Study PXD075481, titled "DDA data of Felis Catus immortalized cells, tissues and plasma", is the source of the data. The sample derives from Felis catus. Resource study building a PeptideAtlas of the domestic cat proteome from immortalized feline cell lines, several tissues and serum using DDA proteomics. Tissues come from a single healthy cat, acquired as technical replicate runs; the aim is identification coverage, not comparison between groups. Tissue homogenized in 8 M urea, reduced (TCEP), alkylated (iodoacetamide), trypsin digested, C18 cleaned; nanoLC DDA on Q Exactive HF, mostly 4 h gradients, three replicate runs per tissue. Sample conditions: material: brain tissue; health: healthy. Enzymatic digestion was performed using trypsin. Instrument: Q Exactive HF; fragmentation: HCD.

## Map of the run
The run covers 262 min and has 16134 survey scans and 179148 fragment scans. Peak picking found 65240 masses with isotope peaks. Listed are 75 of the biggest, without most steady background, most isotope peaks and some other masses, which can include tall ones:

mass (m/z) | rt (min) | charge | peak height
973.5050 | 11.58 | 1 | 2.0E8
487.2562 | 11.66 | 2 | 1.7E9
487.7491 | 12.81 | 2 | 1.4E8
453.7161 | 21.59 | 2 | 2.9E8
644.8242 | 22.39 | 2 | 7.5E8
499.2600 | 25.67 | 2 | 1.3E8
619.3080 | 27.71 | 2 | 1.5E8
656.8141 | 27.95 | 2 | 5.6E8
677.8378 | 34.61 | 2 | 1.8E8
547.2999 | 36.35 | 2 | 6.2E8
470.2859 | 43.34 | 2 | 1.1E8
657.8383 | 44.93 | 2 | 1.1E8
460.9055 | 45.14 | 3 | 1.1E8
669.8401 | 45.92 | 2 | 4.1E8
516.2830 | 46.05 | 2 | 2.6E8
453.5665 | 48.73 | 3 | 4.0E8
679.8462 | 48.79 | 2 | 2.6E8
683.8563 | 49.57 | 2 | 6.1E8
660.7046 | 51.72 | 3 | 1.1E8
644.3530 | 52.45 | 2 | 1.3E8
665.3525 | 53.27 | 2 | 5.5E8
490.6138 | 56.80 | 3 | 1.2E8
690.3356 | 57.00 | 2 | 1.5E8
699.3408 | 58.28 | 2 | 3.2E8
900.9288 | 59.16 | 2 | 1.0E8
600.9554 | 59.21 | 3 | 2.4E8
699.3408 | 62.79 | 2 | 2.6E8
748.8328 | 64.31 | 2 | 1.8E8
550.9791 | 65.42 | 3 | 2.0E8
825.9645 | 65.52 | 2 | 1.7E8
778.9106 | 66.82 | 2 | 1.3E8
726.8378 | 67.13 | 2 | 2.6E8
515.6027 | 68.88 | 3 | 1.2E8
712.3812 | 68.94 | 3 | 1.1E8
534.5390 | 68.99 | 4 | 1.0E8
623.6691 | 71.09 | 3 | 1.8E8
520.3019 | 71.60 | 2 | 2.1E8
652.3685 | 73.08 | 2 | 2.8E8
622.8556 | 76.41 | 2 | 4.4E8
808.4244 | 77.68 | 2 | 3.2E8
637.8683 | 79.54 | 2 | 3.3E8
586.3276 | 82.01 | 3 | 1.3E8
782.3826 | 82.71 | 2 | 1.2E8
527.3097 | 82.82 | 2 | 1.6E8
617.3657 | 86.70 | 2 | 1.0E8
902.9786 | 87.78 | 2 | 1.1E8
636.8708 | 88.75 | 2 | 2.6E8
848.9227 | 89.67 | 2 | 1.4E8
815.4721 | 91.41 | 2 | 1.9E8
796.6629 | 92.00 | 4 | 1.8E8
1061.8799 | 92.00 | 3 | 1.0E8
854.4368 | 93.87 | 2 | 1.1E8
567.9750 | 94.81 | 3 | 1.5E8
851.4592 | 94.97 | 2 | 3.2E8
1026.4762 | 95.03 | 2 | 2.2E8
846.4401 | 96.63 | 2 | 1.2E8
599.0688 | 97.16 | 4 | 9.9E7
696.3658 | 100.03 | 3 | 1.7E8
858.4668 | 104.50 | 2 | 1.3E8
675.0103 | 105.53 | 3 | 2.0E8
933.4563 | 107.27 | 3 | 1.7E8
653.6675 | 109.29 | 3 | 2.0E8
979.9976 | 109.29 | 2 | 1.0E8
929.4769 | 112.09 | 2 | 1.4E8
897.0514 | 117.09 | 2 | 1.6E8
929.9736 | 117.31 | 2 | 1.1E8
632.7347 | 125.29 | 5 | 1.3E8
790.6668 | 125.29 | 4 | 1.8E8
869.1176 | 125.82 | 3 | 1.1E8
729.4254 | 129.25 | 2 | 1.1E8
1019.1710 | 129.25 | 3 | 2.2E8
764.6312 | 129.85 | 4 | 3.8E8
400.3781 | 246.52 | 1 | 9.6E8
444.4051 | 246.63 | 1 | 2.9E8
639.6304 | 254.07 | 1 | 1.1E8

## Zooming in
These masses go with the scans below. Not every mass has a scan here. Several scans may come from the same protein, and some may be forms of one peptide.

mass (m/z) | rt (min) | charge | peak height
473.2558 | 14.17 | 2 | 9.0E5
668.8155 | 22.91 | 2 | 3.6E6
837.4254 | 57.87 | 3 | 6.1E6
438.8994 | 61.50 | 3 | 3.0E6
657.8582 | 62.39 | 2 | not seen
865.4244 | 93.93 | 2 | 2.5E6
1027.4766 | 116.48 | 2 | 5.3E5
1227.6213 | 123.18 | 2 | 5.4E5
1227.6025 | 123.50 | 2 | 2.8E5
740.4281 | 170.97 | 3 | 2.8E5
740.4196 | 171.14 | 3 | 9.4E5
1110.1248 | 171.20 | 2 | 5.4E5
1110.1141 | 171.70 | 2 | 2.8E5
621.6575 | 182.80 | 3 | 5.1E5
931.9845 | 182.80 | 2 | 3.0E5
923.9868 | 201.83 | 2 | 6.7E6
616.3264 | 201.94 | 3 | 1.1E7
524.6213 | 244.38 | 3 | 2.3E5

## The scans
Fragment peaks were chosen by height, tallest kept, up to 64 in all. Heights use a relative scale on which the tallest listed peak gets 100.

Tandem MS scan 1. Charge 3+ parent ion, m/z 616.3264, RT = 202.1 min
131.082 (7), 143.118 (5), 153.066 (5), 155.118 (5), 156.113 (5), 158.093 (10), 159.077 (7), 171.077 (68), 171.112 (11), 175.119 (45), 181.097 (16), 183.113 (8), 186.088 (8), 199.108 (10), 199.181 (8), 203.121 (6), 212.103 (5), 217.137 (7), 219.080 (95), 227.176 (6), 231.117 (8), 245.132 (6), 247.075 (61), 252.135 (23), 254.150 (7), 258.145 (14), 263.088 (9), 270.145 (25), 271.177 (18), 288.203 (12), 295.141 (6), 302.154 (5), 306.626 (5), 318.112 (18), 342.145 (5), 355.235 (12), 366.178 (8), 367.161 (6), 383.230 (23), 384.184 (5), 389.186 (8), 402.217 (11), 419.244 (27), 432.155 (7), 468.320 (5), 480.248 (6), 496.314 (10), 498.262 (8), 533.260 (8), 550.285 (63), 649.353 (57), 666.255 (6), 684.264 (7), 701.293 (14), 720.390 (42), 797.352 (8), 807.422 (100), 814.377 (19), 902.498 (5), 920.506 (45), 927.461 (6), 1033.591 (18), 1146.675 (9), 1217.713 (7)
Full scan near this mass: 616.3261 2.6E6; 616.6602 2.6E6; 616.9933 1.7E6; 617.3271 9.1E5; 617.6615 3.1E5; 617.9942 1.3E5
Sequence: DMANPTALLLSAVMMLR
Confidence in the match: 0.99
From: Isocitrate dehydrogenase [NAD] subunit, mitochondrial (IDH3A, A0ABI7Z6N7)
Fragment ions: y7 (807.422), a2 (219.080), y4 (550.285), b2 (247.075), y5 (649.353), y8 (920.506), y1 (175.119), y6 (720.390), y3 (419.244), int PTA (270.145), int PTAL (383.230), int PTA-H2O (252.135), b8 (814.377), y9 (1033.591), b3 (318.112), y2-NH3 (271.177), int PT-H2O (181.097), b7 (701.293), int SAV (258.145), y2 (288.203), y3-NH3 (402.217), int AV (171.112), int PTALL (496.314), y1-NH3 (158.093), int PT (199.108), int MM (263.088), y10 (1146.675), int LL-CO (199.181), y4-NH3 (533.260), int AN (186.088), b8-NH3 (797.352), int VM (231.117), int SAVM (389.186), b4 (432.155), int ML-CO (217.137), b7-NH3 (684.264), y11 (1217.713), int SA-CO (131.082), int SA (159.077), b9 (927.461), int ML (245.132), int LL (227.176), int VM-CO (203.121), int AV-CO (143.118), int AVM (302.154), int NP (212.103), y8-H2O (902.498)

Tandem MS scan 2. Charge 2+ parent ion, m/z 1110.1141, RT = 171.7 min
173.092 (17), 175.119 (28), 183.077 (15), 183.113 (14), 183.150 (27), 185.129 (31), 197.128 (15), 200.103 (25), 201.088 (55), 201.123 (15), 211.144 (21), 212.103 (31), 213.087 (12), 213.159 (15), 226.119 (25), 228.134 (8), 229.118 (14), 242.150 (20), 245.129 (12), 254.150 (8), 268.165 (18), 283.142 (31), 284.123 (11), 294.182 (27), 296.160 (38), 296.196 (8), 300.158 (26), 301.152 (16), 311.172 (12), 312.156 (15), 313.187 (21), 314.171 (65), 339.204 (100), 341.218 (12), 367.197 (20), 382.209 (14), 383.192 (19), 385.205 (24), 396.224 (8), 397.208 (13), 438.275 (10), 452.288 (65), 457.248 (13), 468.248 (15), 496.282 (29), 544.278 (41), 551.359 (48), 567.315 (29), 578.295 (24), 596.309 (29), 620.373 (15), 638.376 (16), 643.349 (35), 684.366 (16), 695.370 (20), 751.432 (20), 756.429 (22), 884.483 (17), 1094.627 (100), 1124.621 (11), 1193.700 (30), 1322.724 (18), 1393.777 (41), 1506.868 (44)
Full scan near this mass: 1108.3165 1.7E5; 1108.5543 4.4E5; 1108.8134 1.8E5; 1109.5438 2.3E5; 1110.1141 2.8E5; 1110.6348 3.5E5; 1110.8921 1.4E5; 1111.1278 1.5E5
Sequence: EALAQTVLAEVPIQLVSYFK
Confidence in the match: 0.99
From: C2 domain-containing protein (CPNE1, A0ABI7ZVQ2)
Fragment ions: y9 (1094.627), int PIQ (339.204), int PIQL (452.288), b3 (314.171), b2 (201.088), int PIQLV (551.359), y13 (1506.868), y4 (544.278), y12 (1393.777), b3-H2O (296.160), y5 (643.349), int AL (185.129), int AQT-H2O (283.142), y10 (1193.700), b6-H2O (596.309), int PI-CO (183.150), y2 (294.182), int AEV (300.158), int AQ (200.103), b4 (385.205), y6 (756.429), int PI (211.144), int LAQ (313.187), int IQ (242.150), b4-H2O (367.197), b7-H2O (695.370), y11 (1322.724), y7 (884.483), a2 (173.092), int AQT (301.152), b2-H2O (183.077), int VL (213.159), int VP (197.128), int TV (201.123), int EV (229.118), int TV-H2O (183.113), int AEVP (397.208), y3 (457.248), int QLV (341.218), int VPIQ (438.275)

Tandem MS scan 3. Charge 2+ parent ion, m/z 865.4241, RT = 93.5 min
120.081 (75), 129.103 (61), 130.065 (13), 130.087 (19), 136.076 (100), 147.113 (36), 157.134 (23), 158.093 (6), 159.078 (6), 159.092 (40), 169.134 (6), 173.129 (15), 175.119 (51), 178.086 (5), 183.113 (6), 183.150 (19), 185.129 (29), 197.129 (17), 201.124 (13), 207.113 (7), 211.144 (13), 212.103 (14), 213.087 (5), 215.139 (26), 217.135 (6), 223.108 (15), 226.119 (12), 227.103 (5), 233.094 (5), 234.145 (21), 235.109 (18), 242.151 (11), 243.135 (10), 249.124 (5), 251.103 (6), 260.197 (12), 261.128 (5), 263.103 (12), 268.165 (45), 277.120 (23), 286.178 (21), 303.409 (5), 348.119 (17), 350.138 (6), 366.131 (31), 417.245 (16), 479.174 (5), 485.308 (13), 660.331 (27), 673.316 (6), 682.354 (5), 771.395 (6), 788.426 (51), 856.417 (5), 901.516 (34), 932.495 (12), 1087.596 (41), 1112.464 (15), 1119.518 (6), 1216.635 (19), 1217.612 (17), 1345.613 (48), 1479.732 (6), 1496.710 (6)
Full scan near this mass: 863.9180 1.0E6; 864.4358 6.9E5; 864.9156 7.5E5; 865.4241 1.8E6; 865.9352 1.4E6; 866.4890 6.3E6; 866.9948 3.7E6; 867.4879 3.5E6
Sequence: YSDFEWLKNELER isolated at M+1
Confidence in the match: 0.90
Fragment ions: Y immonium (136.076), F immonium (120.081), y1 (175.119), y6 (788.426), y8 (1087.596), W immonium (159.092), y7 (901.516), b3 (366.131), y5 (660.331), int EL-CO (215.139), int FE (277.120), y9 (1216.635), int DF-CO (235.109), b3-H2O (348.119), y3 (417.245), a2 (223.108), int DF (263.103), int EL (243.135), y1-NH3 (158.093), b2 (251.103), y6-NH3 (771.395), b2-H2O (233.094), y10²⁺ (682.354), int FE-CO (249.124), int SDFE (479.174)

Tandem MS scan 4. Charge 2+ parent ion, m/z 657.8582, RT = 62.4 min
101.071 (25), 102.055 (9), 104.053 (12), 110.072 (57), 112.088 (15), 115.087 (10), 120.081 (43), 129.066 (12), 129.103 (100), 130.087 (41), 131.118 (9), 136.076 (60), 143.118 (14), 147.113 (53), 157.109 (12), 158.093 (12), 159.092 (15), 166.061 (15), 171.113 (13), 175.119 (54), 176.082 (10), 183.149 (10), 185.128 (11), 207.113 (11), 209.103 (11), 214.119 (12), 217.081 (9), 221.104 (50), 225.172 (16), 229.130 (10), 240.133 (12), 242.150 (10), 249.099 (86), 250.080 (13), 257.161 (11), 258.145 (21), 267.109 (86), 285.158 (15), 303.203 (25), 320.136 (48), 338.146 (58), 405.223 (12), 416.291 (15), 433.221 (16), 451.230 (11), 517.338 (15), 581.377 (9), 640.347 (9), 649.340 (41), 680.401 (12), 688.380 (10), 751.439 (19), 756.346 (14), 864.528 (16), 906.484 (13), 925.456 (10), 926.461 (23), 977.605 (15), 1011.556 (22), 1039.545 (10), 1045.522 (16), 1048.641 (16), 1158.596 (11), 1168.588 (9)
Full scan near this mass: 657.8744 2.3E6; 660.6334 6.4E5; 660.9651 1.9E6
Sequence: RIAEFAFAYAR
Confidence in the match: 0.99
From: Isocitrate dehydrogenase [NAD] subunit, mitochondrial (IDH3A, A0ABI7Z6N7)
Fragment ions: Y immonium (136.076), y1 (175.119), F immonium (120.081), precursor-NH3²⁺ (649.340), y9 (1045.522), R-NH3 immonium (112.088), b8 (906.484), y1-NH3 (158.093), y1-H2O (157.109), y10 (1158.596), y2-NH3 (229.130), b6 (688.380), E immonium (102.055)
Looks chimeric with: EHALLAYTLGVK, charge 2, m/z 657.87; its peaks: y1 (147.113), b2 (267.109), y3 (303.203), b3 (338.146), y4 (416.291), b4 (451.230), y5 (517.338), y6 (680.401), y7 (751.439), y9 (977.605), y10 (1048.641)

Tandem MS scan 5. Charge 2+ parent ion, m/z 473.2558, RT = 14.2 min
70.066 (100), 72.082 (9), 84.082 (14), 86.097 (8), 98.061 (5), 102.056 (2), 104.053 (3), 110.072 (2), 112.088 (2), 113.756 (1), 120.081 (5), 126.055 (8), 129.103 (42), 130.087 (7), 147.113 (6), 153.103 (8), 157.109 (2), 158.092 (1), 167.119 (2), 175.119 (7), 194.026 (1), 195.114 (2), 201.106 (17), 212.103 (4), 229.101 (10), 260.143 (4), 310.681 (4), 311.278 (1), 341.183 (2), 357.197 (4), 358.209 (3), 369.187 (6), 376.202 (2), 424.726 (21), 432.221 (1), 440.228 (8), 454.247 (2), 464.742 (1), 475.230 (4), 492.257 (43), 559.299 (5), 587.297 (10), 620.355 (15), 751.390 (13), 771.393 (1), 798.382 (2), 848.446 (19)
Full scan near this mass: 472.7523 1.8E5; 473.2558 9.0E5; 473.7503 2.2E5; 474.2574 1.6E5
Sequence: PPMKPYGR
Confidence in the match: 0.98
From: Heme-binding protein 1 (HEBP1, A0ABI7ZAY5)
Fragment ions: P immonium (70.066), y4 (492.257), y7²⁺ (424.726), y7 (848.446), int PM-CO (201.106), y5 (620.355), K-NH3 immonium (84.082), y6 (751.390), int PM (229.101), y1 (175.119), int MK (260.143), y4-NH3 (475.230), y5²⁺ (310.681), int PMK (357.197), M immonium (104.053), R-NH3 immonium (112.088), y6²⁺ (376.202), y1-H2O (157.109), b2 (195.114), b4 (454.247), a2 (167.119), b7 (771.393), precursor-NH3²⁺ (464.742), y1-NH3 (158.092)

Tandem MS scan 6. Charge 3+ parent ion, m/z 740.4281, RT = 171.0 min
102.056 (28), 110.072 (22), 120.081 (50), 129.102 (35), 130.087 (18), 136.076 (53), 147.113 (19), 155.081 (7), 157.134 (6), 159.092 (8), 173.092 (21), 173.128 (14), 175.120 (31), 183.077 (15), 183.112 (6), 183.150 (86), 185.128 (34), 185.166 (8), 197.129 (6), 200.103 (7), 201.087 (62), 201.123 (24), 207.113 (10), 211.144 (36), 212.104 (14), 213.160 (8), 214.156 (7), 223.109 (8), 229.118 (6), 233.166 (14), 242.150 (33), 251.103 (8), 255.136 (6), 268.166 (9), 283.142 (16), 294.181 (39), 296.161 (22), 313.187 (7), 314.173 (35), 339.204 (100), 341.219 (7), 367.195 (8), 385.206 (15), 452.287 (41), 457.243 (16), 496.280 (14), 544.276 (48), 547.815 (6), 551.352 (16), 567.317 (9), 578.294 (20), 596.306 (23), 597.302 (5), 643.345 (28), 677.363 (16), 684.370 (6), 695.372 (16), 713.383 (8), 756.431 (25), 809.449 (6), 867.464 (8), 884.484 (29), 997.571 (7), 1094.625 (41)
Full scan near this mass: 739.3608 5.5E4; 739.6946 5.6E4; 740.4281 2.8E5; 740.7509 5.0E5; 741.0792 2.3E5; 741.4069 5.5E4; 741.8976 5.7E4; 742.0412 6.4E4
Same neutral mass as scan 2, in a different charge state. Recurring here: scan 2's b4, y2, y3, y4, y5, y6, y7 and y9.
Sequence: EALAQTVLAEVPIQLVSYFK
Confidence in the match: 0.99
From: C2 domain-containing protein (CPNE1, A0ABI7ZVQ2)
Fragment ions: int PIQ (339.204), int PI-CO (183.150), b2 (201.087), Y immonium (136.076), F immonium (120.081), y4 (544.276), int PIQL (452.287), y9 (1094.625), y2 (294.181), int PI (211.144), b3 (314.173), y1-H2O (129.102), int AL (185.128), int IQ (242.150), y7 (884.484), y5 (643.345), a1 (102.056), y6 (756.431), int TV (201.123), b6-H2O (596.306), b3-H2O (296.161), a2 (173.092), y1 (147.113), y1-NH3 (130.087), int PIQLV (551.352), y3 (457.243), b7-H2O (695.372), b2-H2O (183.077), b4 (385.206), int TV-CO (173.128), int VL-CO (185.166), int SY-CO (223.109), int VL (213.160), y7-NH3 (867.464), b7 (713.383), int SY (251.103), b4-H2O (367.195), int LAQ (313.187), y8 (997.571), int IQ-CO (214.156), int QLV (341.219), int AQ (200.103), int AL-CO (157.134), int VP (197.129), y9²⁺ (547.815), int EV (229.118), b8-NH3 (809.449), int TV-H2O (183.112)

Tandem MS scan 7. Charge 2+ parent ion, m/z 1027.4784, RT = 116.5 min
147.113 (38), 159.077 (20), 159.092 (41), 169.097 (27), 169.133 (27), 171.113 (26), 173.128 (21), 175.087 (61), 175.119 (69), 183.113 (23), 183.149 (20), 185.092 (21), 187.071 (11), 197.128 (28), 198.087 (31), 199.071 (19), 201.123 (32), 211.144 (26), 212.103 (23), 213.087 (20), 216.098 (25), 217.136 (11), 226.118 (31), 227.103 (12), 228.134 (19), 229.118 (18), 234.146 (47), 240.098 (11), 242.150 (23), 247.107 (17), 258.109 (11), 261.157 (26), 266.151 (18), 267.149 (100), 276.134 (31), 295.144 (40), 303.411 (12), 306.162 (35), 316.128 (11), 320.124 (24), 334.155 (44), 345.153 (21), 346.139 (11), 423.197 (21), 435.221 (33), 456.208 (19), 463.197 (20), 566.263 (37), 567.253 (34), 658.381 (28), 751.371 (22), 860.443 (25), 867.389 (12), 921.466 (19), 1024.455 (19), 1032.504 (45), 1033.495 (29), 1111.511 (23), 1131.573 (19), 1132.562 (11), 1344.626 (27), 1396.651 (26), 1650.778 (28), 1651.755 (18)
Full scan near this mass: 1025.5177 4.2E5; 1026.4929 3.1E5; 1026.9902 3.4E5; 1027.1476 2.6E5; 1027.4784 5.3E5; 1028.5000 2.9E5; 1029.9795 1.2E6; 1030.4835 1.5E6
Sequence: unknown

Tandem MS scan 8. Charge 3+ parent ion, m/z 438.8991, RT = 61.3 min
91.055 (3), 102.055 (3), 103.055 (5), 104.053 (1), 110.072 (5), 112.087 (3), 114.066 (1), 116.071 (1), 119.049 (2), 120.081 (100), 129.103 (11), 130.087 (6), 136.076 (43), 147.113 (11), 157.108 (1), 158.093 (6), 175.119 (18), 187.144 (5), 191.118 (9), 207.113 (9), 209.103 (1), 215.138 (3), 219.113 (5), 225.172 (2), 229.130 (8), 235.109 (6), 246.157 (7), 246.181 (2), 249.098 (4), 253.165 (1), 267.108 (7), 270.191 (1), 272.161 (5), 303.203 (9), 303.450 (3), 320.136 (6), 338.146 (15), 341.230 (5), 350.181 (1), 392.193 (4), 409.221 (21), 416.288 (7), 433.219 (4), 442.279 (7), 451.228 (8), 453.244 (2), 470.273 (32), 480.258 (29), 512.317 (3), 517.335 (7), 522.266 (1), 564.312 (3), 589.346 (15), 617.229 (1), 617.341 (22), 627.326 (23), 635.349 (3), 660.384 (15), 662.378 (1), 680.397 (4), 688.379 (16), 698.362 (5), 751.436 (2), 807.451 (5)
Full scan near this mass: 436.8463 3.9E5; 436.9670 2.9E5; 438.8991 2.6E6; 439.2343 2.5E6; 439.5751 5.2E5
Sequence: RIAEFAFAYAR
Confidence in the match: 0.99
From: Isocitrate dehydrogenase [NAD] subunit, mitochondrial (IDH3A, A0ABI7Z6N7)
Fragment ions: F immonium (120.081), Y immonium (136.076), b4 (470.273), y4 (480.258), y5 (627.326), b5 (617.341), y3 (409.221), y1 (175.119), b6 (688.379), a6 (660.384), a5 (589.346), int AY-CO (207.113), int FA-CO (191.118), y2-NH3 (229.130), a4 (442.279), y2 (246.157), int AY (235.109), y1-NH3 (158.093), int FA (219.113), y6 (698.362), b3 (341.230), y3-NH3 (392.193), R-NH3 immonium (112.087), E immonium (102.055), b4-NH3 (453.244), b2-NH3 (253.165), y1-H2O (157.108), b2 (270.191)
Looks chimeric with: EHALLAYTLGVK, charge 3, m/z 438.92; its peaks: y1 (147.113), y2 (246.181), b2 (267.108), y3 (303.203), b3 (338.146), y4 (416.288), b4 (451.228), y5 (517.335), b5 (564.312), b6 (635.349), y6 (680.397), y7 (751.436)

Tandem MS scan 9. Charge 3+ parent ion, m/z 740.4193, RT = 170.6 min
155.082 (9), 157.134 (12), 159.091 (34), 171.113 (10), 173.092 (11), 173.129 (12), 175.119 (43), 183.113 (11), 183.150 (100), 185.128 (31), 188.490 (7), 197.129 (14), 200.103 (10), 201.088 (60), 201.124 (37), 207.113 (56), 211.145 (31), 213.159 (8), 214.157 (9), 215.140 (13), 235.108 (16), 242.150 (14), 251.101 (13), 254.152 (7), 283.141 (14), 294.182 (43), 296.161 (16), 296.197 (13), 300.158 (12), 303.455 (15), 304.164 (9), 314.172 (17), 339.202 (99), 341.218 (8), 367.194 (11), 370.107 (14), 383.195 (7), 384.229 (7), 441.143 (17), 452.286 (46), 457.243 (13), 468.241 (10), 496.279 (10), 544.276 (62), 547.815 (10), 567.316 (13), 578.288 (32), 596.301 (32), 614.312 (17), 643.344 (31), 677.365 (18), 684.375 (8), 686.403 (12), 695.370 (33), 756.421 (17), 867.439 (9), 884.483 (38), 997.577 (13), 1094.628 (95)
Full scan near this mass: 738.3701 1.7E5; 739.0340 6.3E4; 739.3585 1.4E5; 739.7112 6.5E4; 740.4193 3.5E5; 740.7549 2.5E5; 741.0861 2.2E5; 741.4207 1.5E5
The same neutral mass as scan 2, in a different charge state. Recurring here: that scan's b3, y2, y3, y4, y5, y6, y7 and y9.
Sequence: EALAQTVLAEVPIQLVSYFK
Confidence in the match: 0.99
From: C2 domain-containing protein (CPNE1, A0ABI7ZVQ2)
Fragment ions: int PIQ (339.202), y9 (1094.628), y4 (544.276), b2 (201.088), int PIQL (452.286), y2 (294.182), y7 (884.483), b7-H2O (695.370), b6-H2O (596.301), y5 (643.344), b6 (614.312), y6 (756.421), b3 (314.172), b3-H2O (296.161), y8 (997.577), y3 (457.243), a2 (173.092), b4-H2O (367.194), y9²⁺ (547.815), int QLV (341.218)

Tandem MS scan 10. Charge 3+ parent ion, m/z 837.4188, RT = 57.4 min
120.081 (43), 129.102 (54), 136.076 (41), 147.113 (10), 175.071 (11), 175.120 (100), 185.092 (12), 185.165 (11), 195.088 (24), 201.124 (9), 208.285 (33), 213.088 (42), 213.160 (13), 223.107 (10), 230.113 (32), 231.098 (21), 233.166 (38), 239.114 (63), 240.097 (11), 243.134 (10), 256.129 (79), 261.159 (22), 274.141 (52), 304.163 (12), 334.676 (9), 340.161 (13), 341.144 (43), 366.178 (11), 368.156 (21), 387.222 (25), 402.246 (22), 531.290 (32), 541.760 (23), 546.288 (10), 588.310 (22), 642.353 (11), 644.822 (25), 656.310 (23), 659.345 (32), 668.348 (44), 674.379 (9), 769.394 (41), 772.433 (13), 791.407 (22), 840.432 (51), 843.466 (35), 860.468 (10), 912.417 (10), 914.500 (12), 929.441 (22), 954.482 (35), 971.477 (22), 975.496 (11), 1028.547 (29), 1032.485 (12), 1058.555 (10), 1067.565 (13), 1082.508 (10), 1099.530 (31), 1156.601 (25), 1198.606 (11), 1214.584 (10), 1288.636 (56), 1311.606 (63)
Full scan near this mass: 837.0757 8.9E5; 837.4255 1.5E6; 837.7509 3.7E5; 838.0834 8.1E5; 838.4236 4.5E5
Sequence: IPNQFQSNPPVPTDDSVKIEER
Confidence in the match: 0.90
From: Heme-binding protein 1 (HEBP1, A0ABI7ZAY5)
Fragment ions: y1 (175.120), y11 (1288.636), F immonium (120.081), y7-NH3 (843.466), y11²⁺ (644.822), y6²⁺ (387.222), b8 (929.441), y14²⁺ (791.407), int PNQ (340.161), y2 (304.163), y8 (975.496), b8-NH3 (912.417), y4 (546.288), y7 (860.468), y5 (674.379)
Looks chimeric with: SSVLVTHTELMPDQMATHEVQR, charge 3, m/z 837.08; its peaks: b2 (175.071), b3 (274.141), y3 (402.246), y4 (531.290), y5 (668.348), y6 (769.394), y7 (840.432), b9 (954.482), b10 (1067.565), y9 (1099.530), b11 (1198.606), y11 (1311.606)

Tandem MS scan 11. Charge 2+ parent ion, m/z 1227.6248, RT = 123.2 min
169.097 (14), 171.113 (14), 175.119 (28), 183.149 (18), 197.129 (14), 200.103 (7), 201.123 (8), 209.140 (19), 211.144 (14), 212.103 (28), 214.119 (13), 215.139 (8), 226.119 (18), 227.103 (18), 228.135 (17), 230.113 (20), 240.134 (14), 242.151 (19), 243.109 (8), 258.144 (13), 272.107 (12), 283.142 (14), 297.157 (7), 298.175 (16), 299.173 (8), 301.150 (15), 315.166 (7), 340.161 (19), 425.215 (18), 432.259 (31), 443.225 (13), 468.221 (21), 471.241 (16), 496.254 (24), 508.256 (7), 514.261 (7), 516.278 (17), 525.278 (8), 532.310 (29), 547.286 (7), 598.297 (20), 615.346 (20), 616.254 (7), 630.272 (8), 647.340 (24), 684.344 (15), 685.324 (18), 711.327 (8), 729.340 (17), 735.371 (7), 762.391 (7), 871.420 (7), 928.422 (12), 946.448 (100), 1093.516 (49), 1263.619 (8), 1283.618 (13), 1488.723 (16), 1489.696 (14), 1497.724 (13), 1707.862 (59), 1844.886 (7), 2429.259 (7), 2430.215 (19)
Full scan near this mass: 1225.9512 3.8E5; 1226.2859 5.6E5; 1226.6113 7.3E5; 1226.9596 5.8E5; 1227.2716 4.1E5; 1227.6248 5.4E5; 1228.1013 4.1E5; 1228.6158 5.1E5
Sequence: GIGMGMTVPISFAVFPSDDGSLQK
Confidence in the match: 0.90
From: Heme-binding protein 1 (HEBP1, A0ABI7ZAY5)
Fragment ions: y9 (946.448), y16 (1707.862), y10 (1093.516), y5 (532.310), y6 (647.340), int PISFAV (615.346), b8-H2O (729.340), b3 (228.135), int TVP (298.175), b2 (171.113), y14 (1497.724), y2-NH3 (258.144), y12 (1263.619), b7-H2O (630.272)

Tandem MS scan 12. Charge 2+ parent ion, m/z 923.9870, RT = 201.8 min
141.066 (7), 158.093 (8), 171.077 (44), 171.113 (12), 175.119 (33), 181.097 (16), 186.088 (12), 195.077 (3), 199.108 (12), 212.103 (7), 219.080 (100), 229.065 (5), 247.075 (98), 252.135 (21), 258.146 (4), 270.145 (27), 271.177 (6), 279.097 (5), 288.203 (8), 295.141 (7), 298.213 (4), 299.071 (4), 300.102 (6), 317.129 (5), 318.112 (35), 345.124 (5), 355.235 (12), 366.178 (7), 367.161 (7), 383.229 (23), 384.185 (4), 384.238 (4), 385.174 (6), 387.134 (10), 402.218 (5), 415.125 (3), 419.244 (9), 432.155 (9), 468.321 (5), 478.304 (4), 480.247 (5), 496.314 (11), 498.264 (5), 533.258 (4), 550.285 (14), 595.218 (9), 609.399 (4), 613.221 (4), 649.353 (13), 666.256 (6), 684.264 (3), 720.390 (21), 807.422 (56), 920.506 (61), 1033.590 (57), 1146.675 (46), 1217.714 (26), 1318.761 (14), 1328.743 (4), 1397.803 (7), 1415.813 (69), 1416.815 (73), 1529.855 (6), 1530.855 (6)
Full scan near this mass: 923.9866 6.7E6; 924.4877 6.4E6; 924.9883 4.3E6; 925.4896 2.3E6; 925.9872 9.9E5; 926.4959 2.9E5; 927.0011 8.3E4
Same neutral mass as scan 1, in a different charge state and at about the same time. Shared peaks include that scan's y4, y5, y6, y7, y8, y9, y10 and y11.
Sequence: DMANPTALLLSAVMMLR
Confidence in the match: 0.99
From: Isocitrate dehydrogenase [NAD] subunit, mitochondrial (IDH3A, A0ABI7Z6N7)
Fragment ions: a2 (219.080), b2 (247.075), y13 iso1 (1416.815), y13 (1415.813), y8 (920.506), y9 (1033.590), y7 (807.422), y10 (1146.675), b3 (318.112), y1 (175.119), int PTA (270.145), y11 (1217.714), int PTAL (383.229), y6 (720.390), int PTA-H2O (252.135), int PT-H2O (181.097), y4 (550.285), y12 (1318.761), y5 (649.353), int PT (199.108), int AV (171.113), int AN (186.088), int PTALL (496.314), y3 (419.244), b4 (432.155), y1-NH3 (158.093), y2 (288.203), int NP (212.103), y13-H2O (1397.803), y14 iso1 (1530.855), y14 (1529.855), y2-NH3 (271.177), b3-H2O (300.102), int MAN (317.129), y3-NH3 (402.218), b2-H2O (229.065), int ALL (298.213), int SAV (258.146), y4-NH3 (533.258), int PTALLL (609.399), int ANPT (384.185), b4-NH3 (415.125), b7-NH3 (684.264)

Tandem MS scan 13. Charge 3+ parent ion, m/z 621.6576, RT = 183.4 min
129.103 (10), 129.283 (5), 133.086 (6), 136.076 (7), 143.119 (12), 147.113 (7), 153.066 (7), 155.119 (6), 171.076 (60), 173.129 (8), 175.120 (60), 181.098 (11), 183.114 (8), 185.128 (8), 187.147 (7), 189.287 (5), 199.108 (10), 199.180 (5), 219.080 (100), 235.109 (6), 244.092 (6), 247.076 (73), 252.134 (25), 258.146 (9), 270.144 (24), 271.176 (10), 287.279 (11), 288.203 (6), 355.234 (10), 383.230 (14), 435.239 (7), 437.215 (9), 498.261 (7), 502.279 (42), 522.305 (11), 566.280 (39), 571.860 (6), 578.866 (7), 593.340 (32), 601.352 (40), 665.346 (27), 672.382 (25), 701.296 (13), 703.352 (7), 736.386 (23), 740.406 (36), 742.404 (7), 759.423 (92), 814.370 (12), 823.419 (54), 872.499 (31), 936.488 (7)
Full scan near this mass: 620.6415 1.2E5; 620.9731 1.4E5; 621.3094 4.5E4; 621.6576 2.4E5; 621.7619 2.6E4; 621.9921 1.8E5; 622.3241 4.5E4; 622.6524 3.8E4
Compared with scan 12, this peptide measures about 15.99 Da heavier. Shared peaks include that scan's b2, y1 and y2. Shifted by that mass: scan 12's y3 to 435.239, y4 to 566.280, y5 to 665.346, y6 to 736.386, y7 to 823.419.
Sequence: DMANPTALLLSAVMM[Oxidation]LR
Confidence in the match: 0.85
Other possibilities: DMANPTALLLSAVM[Oxidation]MLR (0.10)
From: Isocitrate dehydrogenase [NAD] subunit, mitochondrial (IDH3A, A0ABI7Z6N7)
Fragment ions under the best match: a2 (219.080), y7-CH4SO (759.423), b2 (247.076), y1 (175.120), y7 (823.419), y4-CH4SO (502.279), y5-CH4SO (601.352), y4 (566.280), y8-CH4SO (872.499), y5 (665.346), int PTA-H2O (252.134), int PTA (270.144), y6 (736.386), int PTAL (383.230), b7 (701.296), int PT-H2O (181.098), y2-NH3 (271.176), int PT (199.108), int SAV (258.146), int AL (185.128), y3 (435.239), y2 (288.203)

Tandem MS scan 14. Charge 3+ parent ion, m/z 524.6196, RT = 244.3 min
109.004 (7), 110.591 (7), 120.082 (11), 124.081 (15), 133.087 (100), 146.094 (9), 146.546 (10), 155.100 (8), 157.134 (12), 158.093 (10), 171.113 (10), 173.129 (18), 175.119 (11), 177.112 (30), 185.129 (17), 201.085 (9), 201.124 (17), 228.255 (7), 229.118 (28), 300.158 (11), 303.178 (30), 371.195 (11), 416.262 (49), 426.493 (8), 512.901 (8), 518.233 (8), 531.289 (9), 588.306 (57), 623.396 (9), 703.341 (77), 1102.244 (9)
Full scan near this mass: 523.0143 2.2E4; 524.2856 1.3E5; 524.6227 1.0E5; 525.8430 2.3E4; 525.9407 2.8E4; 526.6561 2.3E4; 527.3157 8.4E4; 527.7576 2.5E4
Sequence: unidentified

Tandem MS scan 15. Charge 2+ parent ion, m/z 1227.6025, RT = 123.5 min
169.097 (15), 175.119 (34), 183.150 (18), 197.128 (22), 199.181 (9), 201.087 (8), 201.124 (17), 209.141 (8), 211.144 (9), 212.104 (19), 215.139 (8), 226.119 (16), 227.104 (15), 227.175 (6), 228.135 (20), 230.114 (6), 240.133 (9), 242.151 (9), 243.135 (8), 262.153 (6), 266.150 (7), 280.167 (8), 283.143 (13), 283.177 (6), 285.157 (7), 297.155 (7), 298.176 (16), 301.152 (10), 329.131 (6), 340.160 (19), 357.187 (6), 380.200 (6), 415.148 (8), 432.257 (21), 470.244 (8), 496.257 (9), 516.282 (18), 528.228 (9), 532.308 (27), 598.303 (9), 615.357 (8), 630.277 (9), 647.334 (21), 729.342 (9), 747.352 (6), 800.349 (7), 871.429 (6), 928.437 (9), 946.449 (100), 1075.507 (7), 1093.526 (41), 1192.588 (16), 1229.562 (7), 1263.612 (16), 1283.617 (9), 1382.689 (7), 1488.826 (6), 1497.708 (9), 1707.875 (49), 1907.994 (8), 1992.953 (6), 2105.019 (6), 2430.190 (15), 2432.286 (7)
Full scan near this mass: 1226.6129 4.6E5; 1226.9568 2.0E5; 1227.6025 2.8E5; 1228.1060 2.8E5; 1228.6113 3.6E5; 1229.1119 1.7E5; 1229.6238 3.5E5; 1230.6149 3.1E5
Same precursor as scan 11 and at about the same time. Recurring here: scan 11's b3, y5, y6, y9, y10, y12, y14 and y16.
Sequence: GIGMGMTVPISFAVFPSDDGSLQK
Confidence in the match: 0.90
From: Heme-binding protein 1 (HEBP1, A0ABI7ZAY5)
Fragment ions: y9 (946.449), y16 (1707.875), y10 (1093.526), y5 (532.308), int VP (197.128), y6 (647.334), b3 (228.135), int PI-CO (183.150), int PISFA (516.282), int TV (201.124), y12 (1263.612), int TVP (298.176), y11 (1192.588), b7-H2O (630.277), int PI (211.144), y9-H2O (928.437), b8-H2O (729.342), y14 (1497.708), int LQ (242.151), int PSDD (415.148), int TVP-H2O (280.167), y18 (1907.994), y10-H2O (1075.507), b8 (747.352)

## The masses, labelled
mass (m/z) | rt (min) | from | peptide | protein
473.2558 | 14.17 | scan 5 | PPMKPYGR | HEBP1
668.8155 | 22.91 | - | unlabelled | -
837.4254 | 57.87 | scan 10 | IPNQFQSNPPVPTDDSVKIEER | HEBP1
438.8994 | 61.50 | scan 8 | RIAEFAFAYAR | IDH3A
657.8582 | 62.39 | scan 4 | RIAEFAFAYAR | IDH3A
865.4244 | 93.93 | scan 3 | YSDFEWLKNELER isolated at M+1 | -
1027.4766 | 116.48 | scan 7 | unlabelled | -
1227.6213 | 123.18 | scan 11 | GIGMGMTVPISFAVFPSDDGSLQK | HEBP1
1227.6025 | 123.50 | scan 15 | GIGMGMTVPISFAVFPSDDGSLQK | HEBP1
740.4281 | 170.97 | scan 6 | EALAQTVLAEVPIQLVSYFK | CPNE1
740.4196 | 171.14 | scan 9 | EALAQTVLAEVPIQLVSYFK | CPNE1
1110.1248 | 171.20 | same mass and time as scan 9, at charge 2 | EALAQTVLAEVPIQLVSYFK | CPNE1
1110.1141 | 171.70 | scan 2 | EALAQTVLAEVPIQLVSYFK | CPNE1
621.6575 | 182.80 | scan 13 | DMANPTALLLSAVMM[Oxidation]LR (site uncertain) | IDH3A
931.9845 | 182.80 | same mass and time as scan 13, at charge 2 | DMANPTALLLSAVMM[Oxidation]LR (site uncertain) | IDH3A
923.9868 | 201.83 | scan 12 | DMANPTALLLSAVMMLR | IDH3A
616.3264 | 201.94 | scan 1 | DMANPTALLLSAVMMLR | IDH3A
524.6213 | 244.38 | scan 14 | unlabelled | -

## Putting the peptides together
- Scans 1, 4, 8, 12 and 13: 2 peptides of Isocitrate dehydrogenase [NAD] subunit, mitochondrial (IDH3A, A0ABI7Z6N7). These scans cover residues 178-188 and 300-316 of its 398 residues.
- Scans 5, 10, 11 and 15: 3 peptides of Heme-binding protein 1 (HEBP1, A0ABI7ZAY5). These scans cover residues 73-96, 104-125 and 209-216 of its 225 residues.